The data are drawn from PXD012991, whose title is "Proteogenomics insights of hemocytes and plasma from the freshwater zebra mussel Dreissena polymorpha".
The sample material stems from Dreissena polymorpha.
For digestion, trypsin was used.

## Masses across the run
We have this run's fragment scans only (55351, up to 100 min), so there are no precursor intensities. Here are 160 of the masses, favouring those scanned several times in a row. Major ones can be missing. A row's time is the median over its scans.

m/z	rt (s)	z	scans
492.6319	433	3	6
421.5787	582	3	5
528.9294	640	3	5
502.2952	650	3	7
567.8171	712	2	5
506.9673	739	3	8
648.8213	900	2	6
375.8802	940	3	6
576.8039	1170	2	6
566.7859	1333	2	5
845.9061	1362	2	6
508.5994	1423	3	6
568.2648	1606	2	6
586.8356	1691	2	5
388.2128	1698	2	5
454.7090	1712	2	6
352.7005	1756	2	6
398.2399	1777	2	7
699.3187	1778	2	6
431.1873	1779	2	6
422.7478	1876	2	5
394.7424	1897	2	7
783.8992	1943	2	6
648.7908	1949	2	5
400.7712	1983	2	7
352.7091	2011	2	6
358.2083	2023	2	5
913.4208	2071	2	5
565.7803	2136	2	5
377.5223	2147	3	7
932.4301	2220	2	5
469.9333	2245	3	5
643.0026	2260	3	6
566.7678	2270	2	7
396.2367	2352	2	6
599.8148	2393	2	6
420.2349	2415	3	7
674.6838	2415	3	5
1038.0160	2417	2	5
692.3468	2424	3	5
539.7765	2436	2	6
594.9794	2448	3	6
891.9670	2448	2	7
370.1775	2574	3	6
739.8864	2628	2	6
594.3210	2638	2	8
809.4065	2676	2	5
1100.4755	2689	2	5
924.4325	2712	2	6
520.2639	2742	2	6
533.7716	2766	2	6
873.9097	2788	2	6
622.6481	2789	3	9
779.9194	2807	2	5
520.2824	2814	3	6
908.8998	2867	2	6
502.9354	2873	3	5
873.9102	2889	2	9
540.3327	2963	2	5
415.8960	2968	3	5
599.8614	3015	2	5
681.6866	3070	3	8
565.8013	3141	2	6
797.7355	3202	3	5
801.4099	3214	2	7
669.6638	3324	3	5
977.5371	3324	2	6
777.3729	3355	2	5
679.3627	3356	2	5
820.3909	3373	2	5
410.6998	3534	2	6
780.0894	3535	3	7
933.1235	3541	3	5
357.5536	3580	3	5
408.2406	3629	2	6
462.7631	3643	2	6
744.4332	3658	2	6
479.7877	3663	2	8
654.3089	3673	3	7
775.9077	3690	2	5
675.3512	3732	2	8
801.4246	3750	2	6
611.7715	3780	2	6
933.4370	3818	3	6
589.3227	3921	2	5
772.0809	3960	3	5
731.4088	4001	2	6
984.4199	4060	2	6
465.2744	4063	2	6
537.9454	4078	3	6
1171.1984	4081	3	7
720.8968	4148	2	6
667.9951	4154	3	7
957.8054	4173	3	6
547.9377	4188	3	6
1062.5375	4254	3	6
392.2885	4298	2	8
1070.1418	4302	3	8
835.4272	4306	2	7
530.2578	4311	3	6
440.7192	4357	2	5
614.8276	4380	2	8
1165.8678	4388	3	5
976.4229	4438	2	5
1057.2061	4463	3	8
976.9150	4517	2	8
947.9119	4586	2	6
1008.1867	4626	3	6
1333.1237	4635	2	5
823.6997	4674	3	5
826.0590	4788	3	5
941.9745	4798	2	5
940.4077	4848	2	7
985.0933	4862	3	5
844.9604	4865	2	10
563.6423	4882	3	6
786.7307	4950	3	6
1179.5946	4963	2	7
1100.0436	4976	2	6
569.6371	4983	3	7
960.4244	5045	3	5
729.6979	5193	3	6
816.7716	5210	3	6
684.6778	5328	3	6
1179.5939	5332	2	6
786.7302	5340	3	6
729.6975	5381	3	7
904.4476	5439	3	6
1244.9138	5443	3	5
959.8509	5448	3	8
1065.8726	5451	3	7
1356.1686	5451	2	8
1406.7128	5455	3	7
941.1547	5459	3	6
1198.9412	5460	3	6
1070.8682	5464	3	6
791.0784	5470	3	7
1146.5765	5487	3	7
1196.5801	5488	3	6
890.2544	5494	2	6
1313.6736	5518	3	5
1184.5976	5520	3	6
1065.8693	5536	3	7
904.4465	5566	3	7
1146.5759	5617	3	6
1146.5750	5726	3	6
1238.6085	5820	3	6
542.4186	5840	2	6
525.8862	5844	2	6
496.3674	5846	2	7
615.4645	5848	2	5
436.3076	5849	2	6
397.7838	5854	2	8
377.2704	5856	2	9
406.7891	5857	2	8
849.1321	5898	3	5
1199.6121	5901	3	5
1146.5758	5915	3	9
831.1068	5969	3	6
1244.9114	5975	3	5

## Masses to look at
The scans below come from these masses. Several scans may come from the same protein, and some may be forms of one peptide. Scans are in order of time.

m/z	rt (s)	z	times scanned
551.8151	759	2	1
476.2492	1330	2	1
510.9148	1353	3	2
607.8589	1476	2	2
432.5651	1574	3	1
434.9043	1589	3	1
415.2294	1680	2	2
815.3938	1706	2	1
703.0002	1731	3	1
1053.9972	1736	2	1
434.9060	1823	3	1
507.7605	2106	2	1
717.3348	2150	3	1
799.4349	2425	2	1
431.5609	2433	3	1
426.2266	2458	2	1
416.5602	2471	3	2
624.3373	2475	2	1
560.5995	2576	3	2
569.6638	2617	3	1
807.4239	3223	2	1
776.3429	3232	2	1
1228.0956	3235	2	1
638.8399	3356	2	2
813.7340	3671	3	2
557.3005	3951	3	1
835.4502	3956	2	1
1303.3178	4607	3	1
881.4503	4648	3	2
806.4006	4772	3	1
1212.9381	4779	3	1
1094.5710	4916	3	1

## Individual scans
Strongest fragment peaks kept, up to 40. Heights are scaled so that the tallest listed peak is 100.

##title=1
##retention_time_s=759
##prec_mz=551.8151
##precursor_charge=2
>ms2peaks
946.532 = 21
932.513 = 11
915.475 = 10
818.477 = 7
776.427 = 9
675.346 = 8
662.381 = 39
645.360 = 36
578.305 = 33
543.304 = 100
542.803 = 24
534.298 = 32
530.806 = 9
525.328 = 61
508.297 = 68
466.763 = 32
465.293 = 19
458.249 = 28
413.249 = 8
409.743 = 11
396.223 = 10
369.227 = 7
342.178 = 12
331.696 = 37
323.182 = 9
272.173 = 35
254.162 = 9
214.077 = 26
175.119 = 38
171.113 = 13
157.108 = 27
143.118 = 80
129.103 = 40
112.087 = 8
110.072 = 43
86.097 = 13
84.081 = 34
Fragment ions: 86.097 = L/I immonium; 110.072 = H immonium; 112.087 = R-NH3 immonium; 143.118 = a2; 157.108 = y1-H2O; 171.113 = b2; 175.119 = y1; 254.162 = y2-H2O; 272.173 = y2; 323.182 = y5-NH3++; 331.696 = y5++; 342.178 = b4; 409.743 = y7++; 458.249 = y8-NH3++; 466.763 = y8++; 508.297 = y4-NH3; 525.328 = y4; 542.803 = parent-H2O++; 543.304 = parent-NH3++; 578.305 = b6; 645.360 = y5-NH3; 662.381 = y5; 818.477 = y7; 932.513 = y8
ID: GINGVHPRPR
Estimated probability: 99%

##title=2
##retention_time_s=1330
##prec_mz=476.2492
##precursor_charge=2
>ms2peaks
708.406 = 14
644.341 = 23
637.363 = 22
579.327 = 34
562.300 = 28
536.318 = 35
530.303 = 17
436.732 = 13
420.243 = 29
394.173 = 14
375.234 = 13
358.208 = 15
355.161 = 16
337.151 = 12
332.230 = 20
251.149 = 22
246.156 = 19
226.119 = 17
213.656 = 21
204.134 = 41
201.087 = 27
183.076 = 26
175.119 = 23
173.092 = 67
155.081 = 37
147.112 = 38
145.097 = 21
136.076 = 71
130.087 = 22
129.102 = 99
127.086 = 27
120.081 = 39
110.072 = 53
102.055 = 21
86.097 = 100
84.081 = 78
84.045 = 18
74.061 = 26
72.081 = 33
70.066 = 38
Fragment ions: 74.061 = T immonium; 84.045 = E-H2O immonium; 84.081 = K-NH3 immonium; 102.055 = a1; 120.081 = F immonium; 129.102 = y1-H2O; 130.087 = y1-NH3; 147.112 = y1; 173.092 = a2; 183.076 = b2-H2O; 201.087 = b2; 204.134 = y2; 355.161 = b4-H2O; 358.208 = y3-NH3; 375.234 = y3; 562.300 = y5-NH3; 579.327 = y5
ID: EAATGFK[+43.0058]GK
Estimated probability: 80%
Not ruled out: something else (prob. 20%)

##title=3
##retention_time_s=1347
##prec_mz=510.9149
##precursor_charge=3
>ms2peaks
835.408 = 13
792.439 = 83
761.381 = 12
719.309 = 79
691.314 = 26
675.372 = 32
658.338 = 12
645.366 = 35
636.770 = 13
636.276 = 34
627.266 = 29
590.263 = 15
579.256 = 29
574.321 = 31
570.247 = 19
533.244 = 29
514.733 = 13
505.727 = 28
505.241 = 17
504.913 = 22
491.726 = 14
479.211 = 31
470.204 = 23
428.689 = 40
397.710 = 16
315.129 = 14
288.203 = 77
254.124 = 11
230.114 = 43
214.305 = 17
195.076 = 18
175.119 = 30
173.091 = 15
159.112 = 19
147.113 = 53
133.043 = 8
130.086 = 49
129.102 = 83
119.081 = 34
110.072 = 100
Fragment ions: 110.072 = H immonium; 129.102 = y1-H2O; 130.086 = y1-NH3; 147.113 = y1; 173.091 = internal TA; 254.124 = b2-NH3; 315.129 = internal AEN; 397.710 = y7-H2O++; 428.689 = b7++; 470.204 = b8-H2O++; 479.211 = b8++; 504.913 = parent-H2O+++; 505.241 = parent-NH3+++; 505.727 = b9-H2O++; 514.733 = b9++; 533.244 = b4; 570.247 = b10-H2O++; 574.321 = y5; 579.256 = b10++; 590.263 = b5; 627.266 = b11-H2O++; 636.276 = b11++; 658.338 = y6-NH3; 675.372 = y6; 691.314 = a6; 719.309 = b6
ID: NRFDGEHTAENLK
Estimated probability: 99%

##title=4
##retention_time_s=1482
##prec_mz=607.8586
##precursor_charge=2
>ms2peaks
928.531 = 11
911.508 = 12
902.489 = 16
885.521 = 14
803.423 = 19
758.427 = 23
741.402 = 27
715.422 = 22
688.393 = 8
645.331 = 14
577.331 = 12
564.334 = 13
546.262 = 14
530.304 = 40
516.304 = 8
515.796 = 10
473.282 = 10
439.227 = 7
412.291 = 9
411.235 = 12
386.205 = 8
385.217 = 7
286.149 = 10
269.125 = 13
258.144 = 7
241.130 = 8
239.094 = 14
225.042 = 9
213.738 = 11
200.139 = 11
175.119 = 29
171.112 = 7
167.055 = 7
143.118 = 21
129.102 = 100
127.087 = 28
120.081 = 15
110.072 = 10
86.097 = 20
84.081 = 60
Fragment ions: 84.081 = K-NH3 immonium; 86.097 = L/I immonium; 129.102 = y1-H2O; 258.144 = y2-NH3; 385.217 = y3-H2O; 386.205 = y3-NH3; 412.291 = b4; 515.796 = y9++; 516.304 = y4; 688.393 = y6; 803.423 = y7; 902.489 = y8
ID: LAKVDATIQQK
Estimated probability: 90%

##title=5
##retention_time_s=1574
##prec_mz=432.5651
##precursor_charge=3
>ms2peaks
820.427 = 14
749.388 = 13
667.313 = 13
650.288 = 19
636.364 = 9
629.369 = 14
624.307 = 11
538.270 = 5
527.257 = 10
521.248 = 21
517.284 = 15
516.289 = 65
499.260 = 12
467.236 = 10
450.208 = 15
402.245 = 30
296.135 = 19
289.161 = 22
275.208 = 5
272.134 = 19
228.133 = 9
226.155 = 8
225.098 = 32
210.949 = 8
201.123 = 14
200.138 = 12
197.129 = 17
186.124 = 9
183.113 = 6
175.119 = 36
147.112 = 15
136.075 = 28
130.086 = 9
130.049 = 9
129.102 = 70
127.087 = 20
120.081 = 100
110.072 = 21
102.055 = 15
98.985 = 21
Fragment ions: 102.055 = E immonium; 110.072 = H immonium; 175.119 = y1; 200.138 = internal IN-CO; 225.098 = b2; 228.133 = internal IN; 272.134 = y2-NH3; 289.161 = y2; 296.135 = b3; 402.245 = y3; 450.208 = b4-NH3; 467.236 = b4; 499.260 = y4-NH3; 516.289 = y4; 521.248 = b5-NH3; 538.270 = b5; 629.369 = y5; 650.288 = b6-NH3; 667.313 = b6
ID: SHAK[+43.0058]AEININR
Estimated probability: 90%

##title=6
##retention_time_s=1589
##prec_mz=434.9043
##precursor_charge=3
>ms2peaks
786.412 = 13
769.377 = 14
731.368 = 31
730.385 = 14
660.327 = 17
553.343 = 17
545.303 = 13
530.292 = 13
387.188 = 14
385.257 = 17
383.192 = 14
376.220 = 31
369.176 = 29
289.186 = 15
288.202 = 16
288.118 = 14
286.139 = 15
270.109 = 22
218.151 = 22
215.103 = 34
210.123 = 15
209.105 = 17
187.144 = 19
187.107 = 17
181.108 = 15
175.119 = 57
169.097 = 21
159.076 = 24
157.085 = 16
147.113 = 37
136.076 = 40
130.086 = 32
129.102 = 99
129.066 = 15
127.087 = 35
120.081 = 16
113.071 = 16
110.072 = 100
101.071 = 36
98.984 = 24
Fragment ions: 101.071 = Q immonium; 129.102 = y1-H2O; 130.086 = y1-NH3; 147.113 = y1; 187.107 = a2; 215.103 = b2; 218.151 = y2; 270.109 = internal DAT-H2O; 286.139 = b3; 288.118 = internal DAT; 289.186 = y3; 369.176 = b4-H2O; 376.220 = y4; 387.188 = b4; 530.292 = y5-NH3; 786.412 = y7-NH3
ID: VDATIQQK[+43.0058]SAAK
Estimated probability: 90%

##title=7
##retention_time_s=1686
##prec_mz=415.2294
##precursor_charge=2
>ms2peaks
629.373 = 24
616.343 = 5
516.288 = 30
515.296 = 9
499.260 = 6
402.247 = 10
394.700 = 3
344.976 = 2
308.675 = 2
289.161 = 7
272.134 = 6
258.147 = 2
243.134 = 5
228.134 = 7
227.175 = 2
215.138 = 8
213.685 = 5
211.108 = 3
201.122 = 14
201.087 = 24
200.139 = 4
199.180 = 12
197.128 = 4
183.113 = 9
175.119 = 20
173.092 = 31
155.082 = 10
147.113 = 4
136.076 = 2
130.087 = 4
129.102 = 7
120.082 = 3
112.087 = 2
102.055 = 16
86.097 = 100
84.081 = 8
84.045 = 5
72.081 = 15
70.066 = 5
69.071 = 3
Against scan 5, the neutral mass is about 466.23 Da lighter. The peaks in common include scan 5's y1, y2, y3, y4 and y5. Shifted by that mass: that scan's b6 to 201.087 (b2 here).
Fragment ions: 84.045 = E-H2O immonium; 86.097 = L/I immonium; 102.055 = E immonium; 112.087 = R-NH3 immonium; 173.092 = a2; 175.119 = y1; 200.139 = internal IN-CO; 201.087 = b2; 215.138 = internal EI-CO; 228.134 = internal IN; 243.134 = internal EI; 272.134 = y2-NH3; 289.161 = y2; 402.247 = y3; 499.260 = y4-NH3; 516.288 = y4; 629.373 = y5
ID: AEININR
Estimated probability: 90%

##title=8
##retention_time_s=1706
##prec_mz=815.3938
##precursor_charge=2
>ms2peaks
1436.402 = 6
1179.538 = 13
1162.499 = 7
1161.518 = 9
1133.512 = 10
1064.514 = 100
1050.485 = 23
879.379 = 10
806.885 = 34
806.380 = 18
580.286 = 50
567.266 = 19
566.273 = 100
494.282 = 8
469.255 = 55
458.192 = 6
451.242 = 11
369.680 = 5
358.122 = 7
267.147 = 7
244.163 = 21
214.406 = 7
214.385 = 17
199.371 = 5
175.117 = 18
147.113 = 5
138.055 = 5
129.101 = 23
Fragment ions: 175.117 = y1; 267.147 = a2; 451.242 = b3; 566.273 = b4; 580.286 = y5; 806.380 = parent-H2O++; 806.885 = parent-NH3++; 879.379 = y8; 1050.485 = b9; 1064.514 = y10; 1161.518 = y11-H2O; 1162.499 = y11-NH3; 1179.538 = y11
ID: FFRN[+0.9840]GKPSDYNAGR
Estimated probability: 85%
Not ruled out: something else (prob. 15%)

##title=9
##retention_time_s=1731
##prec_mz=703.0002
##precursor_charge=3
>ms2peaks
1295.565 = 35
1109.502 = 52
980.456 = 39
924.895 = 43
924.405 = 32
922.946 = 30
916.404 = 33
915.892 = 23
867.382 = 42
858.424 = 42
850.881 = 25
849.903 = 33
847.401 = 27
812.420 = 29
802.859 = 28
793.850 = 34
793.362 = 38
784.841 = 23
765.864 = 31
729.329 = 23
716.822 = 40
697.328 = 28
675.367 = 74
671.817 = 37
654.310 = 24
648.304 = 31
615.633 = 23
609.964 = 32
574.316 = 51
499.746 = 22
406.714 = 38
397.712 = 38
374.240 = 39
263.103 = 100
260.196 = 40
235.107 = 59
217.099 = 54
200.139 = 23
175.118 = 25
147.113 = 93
Compared with scan 3, the neutral mass is about 576.26 Da heavier. The peaks in common include scan 3's y1, y5 and y6. Moved by the same mass, divided by the ion's charge: that scan's b4 to 1109.502 (b9 here), b6 to 1295.565 (b11 here), b7++ to 716.822 (b12++ here), b9++ to 802.859 (b14++ here), b10++ to 867.382 (b15++ here).
Fragment ions: 147.113 = y1; 235.107 = a2; 260.196 = y2; 263.103 = b2; 374.240 = y3; 397.712 = y7-H2O++; 406.714 = y7++; 499.746 = y9++; 574.316 = y5; 615.633 = y16+++; 675.367 = y6; 697.328 = parent-NH3+++; 716.822 = b12++; 765.864 = y13++; 793.850 = b14-H2O++; 802.859 = b14++; 812.420 = y7; 847.401 = b7; 849.903 = y15-NH3++; 858.424 = y15++; 867.382 = b15++; 915.892 = b16-NH3++; 922.946 = y16++; 924.405 = b16++; 980.456 = y17++; 1109.502 = b9; 1295.565 = b11
ID: FDEGKNRFDGEHTAENLK
Estimated probability: 99%

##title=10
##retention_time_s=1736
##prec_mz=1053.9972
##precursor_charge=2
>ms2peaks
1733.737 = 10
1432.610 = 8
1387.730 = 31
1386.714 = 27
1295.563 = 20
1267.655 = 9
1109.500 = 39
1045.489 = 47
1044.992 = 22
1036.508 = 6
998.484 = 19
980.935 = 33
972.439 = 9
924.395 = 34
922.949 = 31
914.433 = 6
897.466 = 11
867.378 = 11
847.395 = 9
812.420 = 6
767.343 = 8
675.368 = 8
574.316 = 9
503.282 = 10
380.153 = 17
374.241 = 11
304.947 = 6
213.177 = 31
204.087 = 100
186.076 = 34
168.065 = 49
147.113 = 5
Same neutral mass as scan 9, at another charge and at about the same time. Shared peaks include that scan's b15++, b16++, y1, y3, y5, y6, y7 and y16++.
Fragment ions: 147.113 = y1; 374.241 = y3; 503.282 = y4; 574.316 = y5; 675.368 = y6; 767.343 = b13++; 812.420 = y7; 847.395 = b7; 867.378 = b15++; 914.433 = y16-NH3++; 922.949 = y16++; 924.395 = b16++; 972.439 = b17-NH3++; 980.935 = b17++; 998.484 = y9; 1044.992 = parent-H2O++; 1045.489 = parent-NH3++; 1109.500 = b9; 1295.563 = b11; 1432.610 = b12; 1733.737 = b15
ID: FDEGKNRFDGEHTAENLK
Estimated probability: 99%

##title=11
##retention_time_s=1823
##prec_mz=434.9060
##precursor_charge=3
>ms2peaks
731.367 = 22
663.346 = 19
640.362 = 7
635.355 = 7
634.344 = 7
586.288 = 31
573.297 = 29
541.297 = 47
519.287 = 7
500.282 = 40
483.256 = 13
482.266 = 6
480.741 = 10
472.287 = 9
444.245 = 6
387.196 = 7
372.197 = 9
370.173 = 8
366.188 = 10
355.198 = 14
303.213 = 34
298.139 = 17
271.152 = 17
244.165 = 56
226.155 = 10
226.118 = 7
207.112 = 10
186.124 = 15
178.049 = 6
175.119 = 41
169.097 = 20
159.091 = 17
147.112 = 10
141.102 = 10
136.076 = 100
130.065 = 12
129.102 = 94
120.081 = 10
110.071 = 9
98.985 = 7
Fragment ions: 129.102 = y1-H2O; 136.076 = Y immonium; 141.102 = internal PA-CO; 147.112 = y1; 169.097 = internal PA; 226.155 = y2-H2O; 244.165 = y2; 271.152 = y5++; 298.139 = internal PAE; 355.198 = y3-H2O; 370.173 = b4-NH3; 387.196 = b4; 444.245 = y4; 472.287 = a5; 483.256 = b5-NH3; 500.282 = b5; 541.297 = y5; 635.355 = a6; 640.362 = y6; 663.346 = b6
ID: KSGNIYVPAEPK
Estimated probability: 99%

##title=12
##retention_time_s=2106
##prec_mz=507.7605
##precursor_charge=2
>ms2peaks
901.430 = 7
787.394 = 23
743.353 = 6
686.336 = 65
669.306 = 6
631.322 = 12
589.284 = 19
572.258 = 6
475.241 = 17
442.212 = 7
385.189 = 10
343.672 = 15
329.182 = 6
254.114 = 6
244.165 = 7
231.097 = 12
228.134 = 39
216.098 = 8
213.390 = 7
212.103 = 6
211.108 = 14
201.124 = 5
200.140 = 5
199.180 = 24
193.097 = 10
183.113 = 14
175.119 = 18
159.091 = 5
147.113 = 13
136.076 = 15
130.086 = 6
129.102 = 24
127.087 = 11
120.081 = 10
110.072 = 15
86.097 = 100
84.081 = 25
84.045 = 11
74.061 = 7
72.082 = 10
Fragment ions: 74.061 = T immonium; 86.097 = L/I immonium; 159.091 = W immonium; 175.119 = y1; 200.140 = a2; 211.108 = b2-NH3; 212.103 = internal PN; 216.098 = internal NT; 228.134 = b2; 329.182 = b3; 343.672 = y6++; 385.189 = y7-H2O++; 442.212 = y8-H2O++; 475.241 = y4; 572.258 = y5-NH3; 589.284 = y5; 669.306 = y6-NH3; 686.336 = y6; 901.430 = y8
ID: LNTPNGGWR
Estimated probability: 99%

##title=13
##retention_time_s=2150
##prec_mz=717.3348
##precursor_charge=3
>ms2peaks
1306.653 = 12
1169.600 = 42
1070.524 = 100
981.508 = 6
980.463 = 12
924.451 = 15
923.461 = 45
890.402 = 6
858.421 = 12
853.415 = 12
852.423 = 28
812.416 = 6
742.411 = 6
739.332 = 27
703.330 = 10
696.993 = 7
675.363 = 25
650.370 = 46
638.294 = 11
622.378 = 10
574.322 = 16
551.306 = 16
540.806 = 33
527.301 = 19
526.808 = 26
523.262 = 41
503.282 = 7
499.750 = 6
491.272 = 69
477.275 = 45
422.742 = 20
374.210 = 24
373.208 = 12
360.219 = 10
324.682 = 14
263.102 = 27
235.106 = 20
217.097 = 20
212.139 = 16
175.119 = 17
Fragment ions: 235.106 = a2; 263.102 = b2; 499.750 = y9++; 503.282 = y4; 574.322 = y5; 675.363 = y6; 812.416 = y7; 890.402 = b7; 923.461 = y8-H2O; 924.451 = y8-NH3; 980.463 = y9-H2O
ID: FDEGK[+43.0058]NRFDGEHTAENLK
Estimated probability: 30%
Not ruled out: [+43.0058]-FDEGKNRFDGEHTAENLK (prob. 5%); something else (prob. 65%)
The fragments leave the site open.

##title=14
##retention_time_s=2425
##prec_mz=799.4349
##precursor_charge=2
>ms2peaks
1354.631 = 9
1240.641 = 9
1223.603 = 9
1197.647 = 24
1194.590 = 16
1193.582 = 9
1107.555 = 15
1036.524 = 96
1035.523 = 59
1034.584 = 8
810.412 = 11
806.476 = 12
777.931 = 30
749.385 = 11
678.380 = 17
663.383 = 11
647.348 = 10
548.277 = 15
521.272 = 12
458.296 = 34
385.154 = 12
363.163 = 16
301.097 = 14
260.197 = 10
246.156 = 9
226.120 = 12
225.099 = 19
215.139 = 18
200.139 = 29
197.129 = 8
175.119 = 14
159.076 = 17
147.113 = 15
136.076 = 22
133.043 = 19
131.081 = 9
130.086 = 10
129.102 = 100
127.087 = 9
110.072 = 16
Fragment ions: -
ID: unassigned

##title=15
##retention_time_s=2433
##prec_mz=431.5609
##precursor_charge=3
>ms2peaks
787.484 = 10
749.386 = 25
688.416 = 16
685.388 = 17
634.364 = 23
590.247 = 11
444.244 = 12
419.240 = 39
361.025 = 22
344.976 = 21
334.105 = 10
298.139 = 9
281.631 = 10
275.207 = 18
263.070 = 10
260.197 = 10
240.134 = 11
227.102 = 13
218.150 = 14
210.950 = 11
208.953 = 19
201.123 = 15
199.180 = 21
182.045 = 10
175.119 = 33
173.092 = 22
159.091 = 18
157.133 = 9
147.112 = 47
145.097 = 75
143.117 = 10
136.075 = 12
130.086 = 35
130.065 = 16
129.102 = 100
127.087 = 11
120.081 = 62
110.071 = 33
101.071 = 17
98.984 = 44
Fragment ions: 129.102 = y1-H2O; 130.086 = y1-NH3; 145.097 = a2; 147.112 = y1; 159.091 = W immonium; 173.092 = b2; 275.207 = y2; 334.105 = internal ADM[+15.9949]; 688.416 = y5; 787.484 = y6
ID: TAADM[+15.9949]VNWLKK
Estimated probability: 99%

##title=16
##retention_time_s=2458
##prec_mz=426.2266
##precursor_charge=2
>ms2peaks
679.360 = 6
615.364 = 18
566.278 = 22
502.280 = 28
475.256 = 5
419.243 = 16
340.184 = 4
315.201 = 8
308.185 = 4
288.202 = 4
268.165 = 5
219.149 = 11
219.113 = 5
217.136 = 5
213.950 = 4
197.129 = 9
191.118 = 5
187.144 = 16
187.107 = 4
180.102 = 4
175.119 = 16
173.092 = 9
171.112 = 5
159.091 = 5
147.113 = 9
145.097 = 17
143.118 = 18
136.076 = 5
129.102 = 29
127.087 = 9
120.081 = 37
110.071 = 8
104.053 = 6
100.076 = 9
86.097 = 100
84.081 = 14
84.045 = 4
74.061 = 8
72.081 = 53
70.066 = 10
Fragment ions: 74.061 = T immonium; 86.097 = L/I immonium; 104.053 = M immonium; 145.097 = a2; 173.092 = b2; 175.119 = y1; 268.165 = b3-H2O; 288.202 = y2; 308.185 = y5-CH4SO++; 340.184 = y5++; 419.243 = y3; 502.280 = y4-CH4SO; 566.278 = y4; 615.364 = y5-CH4SO; 679.360 = y5
ID: ATIM[+15.9949]MLR
Estimated probability: 98%

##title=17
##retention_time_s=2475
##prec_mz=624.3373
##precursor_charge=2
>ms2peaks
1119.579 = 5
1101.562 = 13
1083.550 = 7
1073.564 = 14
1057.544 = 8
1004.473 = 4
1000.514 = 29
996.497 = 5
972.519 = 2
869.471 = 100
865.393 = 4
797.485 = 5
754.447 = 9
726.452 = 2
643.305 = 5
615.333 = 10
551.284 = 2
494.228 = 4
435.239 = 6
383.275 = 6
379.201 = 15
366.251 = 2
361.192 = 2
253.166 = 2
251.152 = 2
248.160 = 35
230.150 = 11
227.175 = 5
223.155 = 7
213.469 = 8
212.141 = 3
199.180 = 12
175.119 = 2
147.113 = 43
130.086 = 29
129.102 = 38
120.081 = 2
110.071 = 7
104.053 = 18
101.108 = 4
Fragment ions: 101.108 = K immonium; 104.053 = M immonium; 129.102 = y1-H2O; 130.086 = y1-NH3; 147.113 = y1; 199.180 = a2; 227.175 = b2; 230.150 = y2-H2O; 248.160 = y2; 361.192 = y3-H2O; 366.251 = b3-NH3; 379.201 = y3; 383.275 = b3; 435.239 = b7++; 494.228 = y4; 551.284 = b9++; 615.333 = parent-H2O++; 726.452 = a6; 754.447 = b6; 865.393 = y7; 869.471 = b7; 972.519 = a8; 1000.514 = b8; 1004.473 = y8-NH3; 1073.564 = a9; 1083.550 = b9-H2O; 1101.562 = b9
ID: LIRLEEDMTK
Estimated probability: 99%

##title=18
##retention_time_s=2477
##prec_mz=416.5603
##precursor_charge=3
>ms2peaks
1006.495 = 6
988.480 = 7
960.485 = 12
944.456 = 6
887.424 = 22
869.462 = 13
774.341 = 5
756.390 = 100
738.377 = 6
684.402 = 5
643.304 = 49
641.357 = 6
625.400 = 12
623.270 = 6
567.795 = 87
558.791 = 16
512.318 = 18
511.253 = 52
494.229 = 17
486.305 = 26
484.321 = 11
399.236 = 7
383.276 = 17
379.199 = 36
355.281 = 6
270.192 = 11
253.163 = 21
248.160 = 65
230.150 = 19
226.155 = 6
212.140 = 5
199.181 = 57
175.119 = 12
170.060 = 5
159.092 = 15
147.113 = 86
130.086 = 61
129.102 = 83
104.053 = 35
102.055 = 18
Same neutral mass as scan 17, at another charge and at about the same time. The peaks in common include that scan's b3, y1, y2, y3 and y4.
Fragment ions: 102.055 = E immonium; 104.053 = M immonium; 129.102 = y1-H2O; 130.086 = y1-NH3; 147.113 = y1; 199.181 = a2; 230.150 = y2-H2O; 248.160 = y2; 270.192 = internal IR; 355.281 = a3; 379.199 = y3; 383.276 = b3; 399.236 = internal RLE; 494.229 = y4; 511.253 = y8++; 512.318 = internal IRLE; 558.791 = y9-H2O++; 567.795 = y9++; 623.270 = y5; 625.400 = b5
ID: LIRLEEDMTK
Estimated probability: 99%

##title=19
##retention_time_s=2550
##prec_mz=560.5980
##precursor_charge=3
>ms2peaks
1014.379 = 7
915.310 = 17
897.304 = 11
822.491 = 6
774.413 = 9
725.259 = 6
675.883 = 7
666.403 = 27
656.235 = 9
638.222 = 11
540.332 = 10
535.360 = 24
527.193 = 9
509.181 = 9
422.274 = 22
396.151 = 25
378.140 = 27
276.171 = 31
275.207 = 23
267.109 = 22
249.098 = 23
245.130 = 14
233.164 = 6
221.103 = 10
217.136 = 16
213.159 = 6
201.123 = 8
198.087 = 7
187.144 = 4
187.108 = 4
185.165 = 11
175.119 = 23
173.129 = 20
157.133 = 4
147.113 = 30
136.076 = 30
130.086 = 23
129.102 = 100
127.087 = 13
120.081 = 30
Fragment ions: 120.081 = F immonium; 129.102 = y1-H2O; 130.086 = y1-NH3; 147.113 = y1; 217.136 = internal ML-CO; 245.130 = internal ML; 249.098 = b2-H2O; 267.109 = b2; 275.207 = y2; 276.171 = internal FK; 378.140 = b3-H2O; 396.151 = b3; 422.274 = y3; 509.181 = b4-H2O; 527.193 = b4; 535.360 = y4; 638.222 = b5-H2O; 656.235 = b5; 666.403 = y5; 725.259 = b6-H2O; 822.491 = y7; 897.304 = b8-H2O; 915.310 = b8; 1014.379 = b9
ID: EHEMESDGVMLFKK
Estimated probability: 99%

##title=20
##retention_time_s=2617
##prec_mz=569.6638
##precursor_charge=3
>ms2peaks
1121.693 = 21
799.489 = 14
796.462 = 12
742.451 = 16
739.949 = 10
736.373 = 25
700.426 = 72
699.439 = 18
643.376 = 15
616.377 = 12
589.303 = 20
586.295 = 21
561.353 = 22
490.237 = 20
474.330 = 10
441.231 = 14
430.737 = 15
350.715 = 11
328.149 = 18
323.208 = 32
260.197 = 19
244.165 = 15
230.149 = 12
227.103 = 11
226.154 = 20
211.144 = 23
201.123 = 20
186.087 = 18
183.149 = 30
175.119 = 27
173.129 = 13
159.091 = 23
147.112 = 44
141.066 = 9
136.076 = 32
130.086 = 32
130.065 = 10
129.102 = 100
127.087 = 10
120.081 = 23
Fragment ions: 129.102 = y1-H2O; 130.086 = y1-NH3; 147.112 = y1; 260.197 = y2; 323.208 = internal PPK; 328.149 = internal PET; 350.715 = y6++; 441.231 = internal PETL; 474.330 = y4; 561.353 = y10++; 586.295 = b5; 616.377 = y11-H2O++; 700.426 = y6; 739.949 = y13++; 799.489 = y7; 1121.693 = y10
ID: [+43.0058]-ANTKQPPKVPETLLK
Estimated probability: 60%
Not ruled out: ANTK[+43.0058]QPPKVPETLLK (prob. 25%); something else (prob. 15%)
The fragments leave the site open.

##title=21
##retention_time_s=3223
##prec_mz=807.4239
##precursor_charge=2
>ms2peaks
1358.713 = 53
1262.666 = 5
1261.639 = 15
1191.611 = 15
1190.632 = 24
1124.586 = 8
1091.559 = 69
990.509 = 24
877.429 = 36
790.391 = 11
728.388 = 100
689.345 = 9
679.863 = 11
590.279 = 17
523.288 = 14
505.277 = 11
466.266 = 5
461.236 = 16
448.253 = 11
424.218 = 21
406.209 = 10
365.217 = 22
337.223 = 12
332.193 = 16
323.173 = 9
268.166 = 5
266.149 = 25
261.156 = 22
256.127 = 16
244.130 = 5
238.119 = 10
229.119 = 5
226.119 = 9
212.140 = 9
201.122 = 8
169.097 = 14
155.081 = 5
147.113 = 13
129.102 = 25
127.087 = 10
Fragment ions: 127.087 = internal GP-CO; 129.102 = y1-H2O; 147.113 = y1; 155.081 = internal GP; 169.097 = internal PA; 201.122 = internal VT; 229.119 = internal VE; 238.119 = b3-H2O; 244.130 = y2-NH3; 256.127 = b3; 261.156 = y2; 266.149 = internal PPA; 268.166 = internal PAV; 323.173 = internal GPPA; 332.193 = y3; 365.217 = internal PPAV; 406.209 = b5-H2O; 424.218 = b5; 461.236 = y4; 466.266 = internal PPAVT; 505.277 = b6-H2O; 523.288 = b6; 590.279 = y5; 679.863 = y13++; 689.345 = y6; 728.388 = y14++; 790.391 = y7; 877.429 = y8; 990.509 = y9; 1091.559 = y10; 1190.632 = y11; 1358.713 = y13
ID: TGPPAVTLSTVEEANK
Estimated probability: 99%

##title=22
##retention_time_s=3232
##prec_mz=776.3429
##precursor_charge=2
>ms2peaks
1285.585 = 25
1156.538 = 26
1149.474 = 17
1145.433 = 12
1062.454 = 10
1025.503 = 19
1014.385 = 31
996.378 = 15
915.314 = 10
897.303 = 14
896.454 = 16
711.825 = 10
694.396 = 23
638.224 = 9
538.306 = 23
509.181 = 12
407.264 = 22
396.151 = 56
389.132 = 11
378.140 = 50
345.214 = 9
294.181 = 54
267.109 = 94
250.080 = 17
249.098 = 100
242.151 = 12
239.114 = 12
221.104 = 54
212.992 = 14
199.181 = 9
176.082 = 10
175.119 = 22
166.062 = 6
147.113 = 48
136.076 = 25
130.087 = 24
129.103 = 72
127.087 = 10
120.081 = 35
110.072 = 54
Compared with scan 19, this peptide measures about 128.10 Da lighter. Recurring here: scan 19's b2, b3, b8, b9 and y1. Shifted by that mass: scan 19's y3 to 294.181 (y2 here), y4 to 407.264 (y3 here), y5 to 538.306 (y4 here), y7 to 694.396 (y6 here).
Fragment ions: 110.072 = H immonium; 120.081 = F immonium; 129.103 = y1-H2O; 130.087 = y1-NH3; 147.113 = y1; 239.114 = a2; 249.098 = b2-H2O; 267.109 = b2; 294.181 = y2; 378.140 = b3-H2O; 389.132 = internal ESDG; 396.151 = b3; 407.264 = y3; 509.181 = b4-H2O; 538.306 = y4; 638.224 = b5-H2O; 694.396 = y6; 711.825 = y12++; 896.454 = y8; 897.303 = b8-H2O; 915.314 = b8; 996.378 = b9-H2O; 1014.385 = b9; 1025.503 = y9; 1145.433 = b10; 1156.538 = y10; 1285.585 = y11
ID: EHEMESDGVMLFK
Estimated probability: 99%

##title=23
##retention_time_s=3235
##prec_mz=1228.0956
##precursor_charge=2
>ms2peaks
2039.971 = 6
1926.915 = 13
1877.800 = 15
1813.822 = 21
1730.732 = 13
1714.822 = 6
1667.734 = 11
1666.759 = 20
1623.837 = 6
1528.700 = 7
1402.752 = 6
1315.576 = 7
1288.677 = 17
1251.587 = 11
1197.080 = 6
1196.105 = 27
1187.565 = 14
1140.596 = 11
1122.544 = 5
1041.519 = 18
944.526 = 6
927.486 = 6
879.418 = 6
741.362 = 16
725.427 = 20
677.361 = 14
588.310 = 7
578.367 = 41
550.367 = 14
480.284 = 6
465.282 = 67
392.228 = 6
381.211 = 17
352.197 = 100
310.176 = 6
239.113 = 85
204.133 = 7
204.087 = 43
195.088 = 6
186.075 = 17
Fragment ions: 239.113 = b2; 310.176 = y2; 352.197 = b3; 381.211 = y3; 465.282 = b4; 480.284 = y4; 550.367 = a5; 578.367 = b5; 677.361 = y6-CH4SO; 725.427 = b6; 741.362 = y6; 879.418 = y8-CH4SO; 927.486 = b8; 1041.519 = b9; 1122.544 = y10-CH4SO; 1140.596 = b10; 1251.587 = y11-CH4SO; 1315.576 = y11; 1528.700 = y13; 1666.759 = y15-CH4SO; 1714.822 = b15; 1730.732 = y15; 1813.822 = y16-CH4SO; 1877.800 = y16
ID: THILLFSDNVEKDSDNM[+15.9949]VAYK
Estimated probability: 99%

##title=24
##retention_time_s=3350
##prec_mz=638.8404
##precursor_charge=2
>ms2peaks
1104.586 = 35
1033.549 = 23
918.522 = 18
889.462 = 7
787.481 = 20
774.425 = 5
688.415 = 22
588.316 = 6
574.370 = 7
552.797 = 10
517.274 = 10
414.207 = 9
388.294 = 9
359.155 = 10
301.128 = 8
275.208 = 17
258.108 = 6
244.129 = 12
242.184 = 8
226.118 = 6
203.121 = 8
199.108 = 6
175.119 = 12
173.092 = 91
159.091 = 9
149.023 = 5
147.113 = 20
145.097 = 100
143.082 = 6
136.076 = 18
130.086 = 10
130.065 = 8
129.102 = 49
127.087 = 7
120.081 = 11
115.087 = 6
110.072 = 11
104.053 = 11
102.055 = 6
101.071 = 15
Compared with scan 15, the neutral mass is about 15.99 Da lighter. Shared peaks include scan 15's b2, y1, y2, y5 and y6.
Fragment ions: 104.053 = M immonium; 115.087 = internal AA-CO; 129.102 = y1-H2O; 130.086 = y1-NH3; 143.082 = internal AA; 145.097 = a2; 147.113 = y1; 159.091 = W immonium; 173.092 = b2; 226.118 = b3-H2O; 242.184 = internal LK; 244.129 = b3; 258.108 = internal AAD; 275.208 = y2; 301.128 = internal NW; 359.155 = b4; 388.294 = y3; 517.274 = y8++; 552.797 = y9++; 574.370 = y4; 588.316 = y10++; 688.415 = y5; 787.481 = y6; 918.522 = y7; 1033.549 = y8; 1104.586 = y9
ID: TAADMVNWLKK
Estimated probability: 99%

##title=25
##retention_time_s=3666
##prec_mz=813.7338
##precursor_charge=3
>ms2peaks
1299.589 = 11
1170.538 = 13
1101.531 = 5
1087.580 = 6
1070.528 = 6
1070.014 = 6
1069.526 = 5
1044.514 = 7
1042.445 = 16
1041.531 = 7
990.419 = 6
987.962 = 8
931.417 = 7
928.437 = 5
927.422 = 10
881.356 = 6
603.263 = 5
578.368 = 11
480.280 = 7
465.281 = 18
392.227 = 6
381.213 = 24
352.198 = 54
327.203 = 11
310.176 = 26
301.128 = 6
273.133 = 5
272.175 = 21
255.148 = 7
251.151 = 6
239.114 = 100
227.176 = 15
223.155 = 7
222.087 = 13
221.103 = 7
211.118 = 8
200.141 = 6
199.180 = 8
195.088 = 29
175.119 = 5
Against scan 23, this peptide measures about 16.00 Da lighter. The peaks in common include that scan's b2, b3, b4, b5, b9, y2, y3 and y4. Shifted by that mass: that scan's y11 to 1299.589.
Fragment ions: 199.180 = internal IL-CO; 211.118 = a2; 221.103 = b2-H2O; 223.155 = internal HI-CO; 227.176 = internal IL; 239.114 = b2; 251.151 = internal HI; 310.176 = y2; 352.198 = b3; 381.213 = y3; 465.281 = b4; 480.280 = y4; 578.368 = b5; 927.422 = y8; 931.417 = y16++; 987.962 = y17++; 1041.531 = b9; 1042.445 = y9; 1170.538 = y10; 1299.589 = y11
ID: THILLFSDNVEKDSDNMVAYK
Estimated probability: 99%

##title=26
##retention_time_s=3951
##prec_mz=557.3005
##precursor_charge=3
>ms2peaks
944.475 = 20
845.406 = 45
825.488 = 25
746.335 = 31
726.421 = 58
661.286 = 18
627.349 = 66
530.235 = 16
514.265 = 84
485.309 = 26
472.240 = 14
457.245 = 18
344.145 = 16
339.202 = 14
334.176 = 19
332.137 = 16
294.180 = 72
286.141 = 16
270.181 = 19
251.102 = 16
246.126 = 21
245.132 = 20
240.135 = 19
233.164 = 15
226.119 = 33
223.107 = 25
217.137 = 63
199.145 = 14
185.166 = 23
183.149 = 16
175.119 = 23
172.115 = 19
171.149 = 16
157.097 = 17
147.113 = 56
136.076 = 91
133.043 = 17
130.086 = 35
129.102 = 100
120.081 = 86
Fragment ions: 120.081 = F immonium; 129.102 = y1-H2O; 130.086 = y1-NH3; 136.076 = Y immonium; 147.113 = y1; 171.149 = internal VV-CO; 199.145 = internal VV; 217.137 = a2; 245.132 = b2; 270.181 = internal VIG; 294.180 = y2; 334.176 = internal IGY; 344.145 = internal DEV; 457.245 = y3; 472.240 = internal KDEV; 514.265 = y4; 627.349 = y5; 726.421 = y6; 746.335 = b6; 825.488 = y7; 845.406 = b7; 944.475 = b8
ID: MIEKDEVVVIGYFK
Estimated probability: 99%

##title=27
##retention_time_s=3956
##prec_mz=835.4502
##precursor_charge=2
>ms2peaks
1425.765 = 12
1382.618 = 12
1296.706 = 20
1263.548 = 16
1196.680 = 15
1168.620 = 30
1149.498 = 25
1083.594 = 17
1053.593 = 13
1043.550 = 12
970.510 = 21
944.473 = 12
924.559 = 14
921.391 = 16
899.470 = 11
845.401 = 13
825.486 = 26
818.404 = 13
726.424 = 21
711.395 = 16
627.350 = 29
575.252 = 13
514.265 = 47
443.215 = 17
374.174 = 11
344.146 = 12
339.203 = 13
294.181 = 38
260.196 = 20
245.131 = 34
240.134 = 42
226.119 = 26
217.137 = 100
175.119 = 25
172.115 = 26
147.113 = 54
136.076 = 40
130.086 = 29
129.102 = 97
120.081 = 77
The same neutral mass as scan 26, at another charge and at about the same time. Shared peaks include that scan's b7, b8, y1, y2, y4, y5, y6 and y7.
Fragment ions: 120.081 = F immonium; 129.102 = y1-H2O; 130.086 = y1-NH3; 136.076 = Y immonium; 147.113 = y1; 217.137 = a2; 245.131 = b2; 294.181 = y2; 344.146 = internal DEV; 374.174 = b3; 443.215 = internal DEVV; 514.265 = y4; 627.350 = y5; 726.424 = y6; 825.486 = y7; 845.401 = b7; 924.559 = y8; 944.473 = b8; 1043.550 = b9; 1053.593 = y9; 1168.620 = y10; 1296.706 = y11; 1425.765 = y12
ID: MIEKDEVVVIGYFK
Estimated probability: 99%
Likely also present: SYPQLLATFNAYRK [z=2] - 899.470 = y7; 970.510 = y8; 1083.594 = y9; 1196.680 = y10

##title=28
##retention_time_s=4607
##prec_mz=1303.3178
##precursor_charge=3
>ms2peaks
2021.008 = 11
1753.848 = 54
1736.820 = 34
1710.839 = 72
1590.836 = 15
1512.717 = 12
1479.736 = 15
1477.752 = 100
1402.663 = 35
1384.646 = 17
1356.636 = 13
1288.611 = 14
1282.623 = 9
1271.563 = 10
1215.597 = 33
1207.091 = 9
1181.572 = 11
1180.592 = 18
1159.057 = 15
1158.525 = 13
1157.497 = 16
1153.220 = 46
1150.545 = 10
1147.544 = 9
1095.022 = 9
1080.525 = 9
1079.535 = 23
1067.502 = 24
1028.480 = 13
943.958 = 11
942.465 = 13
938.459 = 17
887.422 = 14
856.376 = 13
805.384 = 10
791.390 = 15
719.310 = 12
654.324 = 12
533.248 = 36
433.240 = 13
Fragment ions: 433.240 = y4; 533.248 = b4; 719.310 = b6; 791.390 = y7; 856.376 = b7; 887.422 = b15++; 938.459 = y8; 943.958 = b16++; 1067.502 = y9; 1095.022 = b19++; 1150.545 = b20-NH3++; 1157.497 = b10; 1159.057 = b20++; 1180.592 = y10; 1207.091 = b21-NH3++; 1215.597 = b21++; 1477.752 = y13; 1512.717 = b13; 1590.836 = y14; 2021.008 = y18
ID: NRFDGEHTAENLKNFITSNQLPTVIEFTQESAQK via the M+1 peak
Estimated probability: 99%

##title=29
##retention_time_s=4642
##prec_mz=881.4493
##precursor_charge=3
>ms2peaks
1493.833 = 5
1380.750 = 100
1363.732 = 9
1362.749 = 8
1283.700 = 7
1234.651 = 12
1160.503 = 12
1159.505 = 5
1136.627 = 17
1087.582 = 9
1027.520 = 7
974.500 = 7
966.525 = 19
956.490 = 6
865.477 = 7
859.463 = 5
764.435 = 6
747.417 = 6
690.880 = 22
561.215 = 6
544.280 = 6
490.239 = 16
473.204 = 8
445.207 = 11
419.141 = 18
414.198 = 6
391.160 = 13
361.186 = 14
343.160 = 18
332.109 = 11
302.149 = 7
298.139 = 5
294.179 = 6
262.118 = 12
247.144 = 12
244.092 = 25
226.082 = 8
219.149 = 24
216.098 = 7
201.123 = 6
Fragment ions: 216.098 = internal TN; 219.149 = a2; 226.082 = internal NE-H2O; 244.092 = internal NE; 247.144 = b2; 262.118 = internal FN; 294.179 = y2; 302.149 = internal PFG; 332.109 = internal TDD; 343.160 = internal NEV; 361.186 = b3; 391.160 = internal FNE; 414.198 = internal NEVA; 419.141 = internal STDD; 473.204 = b4-NH3; 690.880 = y12++; 747.417 = y13++; 764.435 = y6; 865.477 = y7; 956.490 = y17++; 966.525 = y8; 1027.520 = y19++; 1136.627 = y10; 1283.700 = y11; 1362.749 = y12-H2O; 1363.732 = y12-NH3; 1380.750 = y12; 1493.833 = y13
ID: VFNEVAASTDDIPFGITTNKDLFK
Estimated probability: 99%

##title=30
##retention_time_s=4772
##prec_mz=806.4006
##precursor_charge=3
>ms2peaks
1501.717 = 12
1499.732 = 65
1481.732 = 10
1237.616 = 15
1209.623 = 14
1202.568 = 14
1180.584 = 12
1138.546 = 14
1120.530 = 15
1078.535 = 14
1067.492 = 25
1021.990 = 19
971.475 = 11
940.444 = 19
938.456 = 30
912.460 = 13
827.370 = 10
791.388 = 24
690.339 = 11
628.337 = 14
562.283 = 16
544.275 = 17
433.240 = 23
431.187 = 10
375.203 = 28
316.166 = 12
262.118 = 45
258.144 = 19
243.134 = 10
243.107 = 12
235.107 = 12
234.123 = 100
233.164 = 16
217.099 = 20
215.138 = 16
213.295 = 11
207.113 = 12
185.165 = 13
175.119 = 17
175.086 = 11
Fragment ions: -
ID: unknown

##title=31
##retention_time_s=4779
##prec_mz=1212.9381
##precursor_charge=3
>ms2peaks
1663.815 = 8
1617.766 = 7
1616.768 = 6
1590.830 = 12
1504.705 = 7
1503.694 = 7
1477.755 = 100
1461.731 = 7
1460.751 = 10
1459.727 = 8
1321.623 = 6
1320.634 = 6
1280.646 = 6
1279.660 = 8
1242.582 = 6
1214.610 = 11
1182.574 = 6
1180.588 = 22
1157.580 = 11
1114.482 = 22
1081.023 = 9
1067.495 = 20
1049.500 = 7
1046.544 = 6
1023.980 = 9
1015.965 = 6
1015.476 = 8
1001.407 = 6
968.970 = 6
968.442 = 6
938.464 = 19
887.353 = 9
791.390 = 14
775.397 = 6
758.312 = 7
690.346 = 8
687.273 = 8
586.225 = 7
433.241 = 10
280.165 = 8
Fragment ions: 433.241 = y4; 586.225 = b5; 687.273 = b6; 690.346 = y6; 758.312 = b7; 791.390 = y7; 887.353 = b8; 938.464 = y8; 1001.407 = b9; 1015.476 = b18-NH3++; 1023.980 = b18++; 1049.500 = y9-H2O; 1067.495 = y9; 1114.482 = b10; 1180.588 = y10; 1242.582 = b11; 1279.660 = y11; 1459.727 = y13-H2O; 1460.751 = y13-NH3; 1477.755 = y13; 1503.694 = b13; 1504.705 = b13 M+1; 1590.830 = y14; 1616.768 = b14; 1617.766 = b14 M+1
ID: FDGEHTAENLKNFITSNQLPTVIEFTQESAQK
Estimated probability: 99%

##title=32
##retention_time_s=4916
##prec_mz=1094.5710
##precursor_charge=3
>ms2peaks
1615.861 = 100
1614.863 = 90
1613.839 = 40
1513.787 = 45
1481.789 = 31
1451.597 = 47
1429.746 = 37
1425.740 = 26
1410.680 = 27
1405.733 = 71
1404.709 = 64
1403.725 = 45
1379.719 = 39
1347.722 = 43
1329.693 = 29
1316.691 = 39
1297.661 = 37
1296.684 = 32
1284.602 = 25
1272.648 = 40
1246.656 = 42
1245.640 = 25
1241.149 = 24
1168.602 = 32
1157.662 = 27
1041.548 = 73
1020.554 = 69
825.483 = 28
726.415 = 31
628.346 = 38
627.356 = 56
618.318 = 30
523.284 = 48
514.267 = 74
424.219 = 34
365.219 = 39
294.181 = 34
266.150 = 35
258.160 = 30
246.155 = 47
Fragment ions: 266.150 = internal PPA; 294.181 = y2; 365.219 = internal PPAV; 424.219 = b5; 514.267 = y4; 523.284 = b6; 627.356 = y5; 726.415 = y6; 825.483 = y7; 1041.548 = y28+++; 1168.602 = y10; 1272.648 = y22++; 1347.722 = y24-CH4SO++; 1379.719 = y24++; 1403.725 = b27-H2O++; 1425.740 = y12
ID: TGPPAVTLSTVEEANKM[+15.9949]IEKDEVVVIGYFK via the M+1 peak
Estimated probability: 80%
Not ruled out: something else (prob. 20%)

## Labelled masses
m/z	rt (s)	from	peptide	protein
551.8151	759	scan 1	GINGVHPRPR	Large ribosomal subunit protein uL30 (A0A9D3Z553)
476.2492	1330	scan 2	EAATGFK[+43.0058]GK (uncertain)	Protein disulfide-isomerase (A0A9D4M3R1), if the peptide is right
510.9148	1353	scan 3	NRFDGEHTAENLK	Protein disulfide-isomerase (A0A9D4M3R1)
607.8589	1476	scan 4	LAKVDATIQQK	Protein disulfide-isomerase (A0A9D4M3R1)
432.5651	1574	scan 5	SHAK[+43.0058]AEININR	Large ribosomal subunit protein uL30 (A0A9D3Z553)
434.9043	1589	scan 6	VDATIQQK[+43.0058]SAAK	Protein disulfide-isomerase (A0A9D4M3R1)
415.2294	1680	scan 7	AEININR	Large ribosomal subunit protein uL30 (A0A9D3Z553)
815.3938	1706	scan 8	FFRN[+0.9840]GKPSDYNAGR	Protein disulfide-isomerase (A0A9D4M3R1)
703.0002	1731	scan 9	FDEGKNRFDGEHTAENLK	Protein disulfide-isomerase (A0A9D4M3R1)
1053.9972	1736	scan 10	FDEGKNRFDGEHTAENLK	Protein disulfide-isomerase (A0A9D4M3R1)
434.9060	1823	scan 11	KSGNIYVPAEPK	Large ribosomal subunit protein uL30 (A0A9D3Z553)
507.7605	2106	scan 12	LNTPNGGWR	Large ribosomal subunit protein uL30 (A0A9D3Z553)
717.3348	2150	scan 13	FDEGK[+43.0058]NRFDGEHTAENLK (only a guess)	Protein disulfide-isomerase (A0A9D4M3R1), if the peptide is right
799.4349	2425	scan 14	unknown	-
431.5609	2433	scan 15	TAADM[+15.9949]VNWLKK	Protein disulfide-isomerase (A0A9D4M3R1)
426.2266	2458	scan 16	ATIM[+15.9949]MLR	Large ribosomal subunit protein uL30 (A0A9D3Z553)
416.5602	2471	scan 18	LIRLEEDMTK	Protein disulfide-isomerase (A0A9D4M3R1)
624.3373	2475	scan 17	LIRLEEDMTK	Protein disulfide-isomerase (A0A9D4M3R1)
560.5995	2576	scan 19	EHEMESDGVMLFKK	Protein disulfide-isomerase (A0A9D4M3R1)
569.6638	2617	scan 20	[+43.0058]-ANTKQPPKVPETLLK (site uncertain)	Large ribosomal subunit protein uL30 (A0A9D3Z553)
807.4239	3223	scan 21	TGPPAVTLSTVEEANK	Protein disulfide-isomerase (A0A9D4M3R1)
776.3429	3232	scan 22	EHEMESDGVMLFK	Protein disulfide-isomerase (A0A9D4M3R1)
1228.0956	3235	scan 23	THILLFSDNVEKDSDNM[+15.9949]VAYK	Protein disulfide-isomerase (A0A9D4M3R1)
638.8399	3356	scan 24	TAADMVNWLKK	Protein disulfide-isomerase (A0A9D4M3R1)
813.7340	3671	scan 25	THILLFSDNVEKDSDNMVAYK	Protein disulfide-isomerase (A0A9D4M3R1)
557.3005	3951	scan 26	MIEKDEVVVIGYFK	Protein disulfide-isomerase (A0A9D4M3R1)
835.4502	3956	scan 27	MIEKDEVVVIGYFK	Protein disulfide-isomerase (A0A9D4M3R1)
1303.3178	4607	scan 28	NRFDGEHTAENLKNFITSNQLPTVIEFTQESAQK via the M+1 peak	Protein disulfide-isomerase (A0A9D4M3R1)
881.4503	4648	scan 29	VFNEVAASTDDIPFGITTNKDLFK	Protein disulfide-isomerase (A0A9D4M3R1)
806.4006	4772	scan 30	unknown	-
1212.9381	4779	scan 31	FDGEHTAENLKNFITSNQLPTVIEFTQESAQK	Protein disulfide-isomerase (A0A9D4M3R1)
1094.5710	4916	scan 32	TGPPAVTLSTVEEANKM[+15.9949]IEKDEVVVIGYFK via the M+1 peak (uncertain)	Protein disulfide-isomerase (A0A9D4M3R1), if the peptide is right

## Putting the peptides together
- Scans 1, 5, 7, 11, 12, 16 and 20: 7 peptides of Large ribosomal subunit protein uL30 (DPMN_069956, A0A9D3Z553). These scans cover residues 2-16, 59-69, 73-84, 93-102, 124-130 and 209-217 of its 244 residues.
- Scans 3, 4, 6, 8, 9, 10, 15, 17, 18, 19, 21, 22, 23, 24, 25, 26, 27, 28, 29 and 31: 15 peptides of Protein disulfide-isomerase (DPMN_032325, A0A9D4M3R1). These scans cover residues 79-93, 104-128, 130-159, 168-244, 252-272 and 313-322 of its 505 residues. Scans 2, 13 and 32 may belong here too.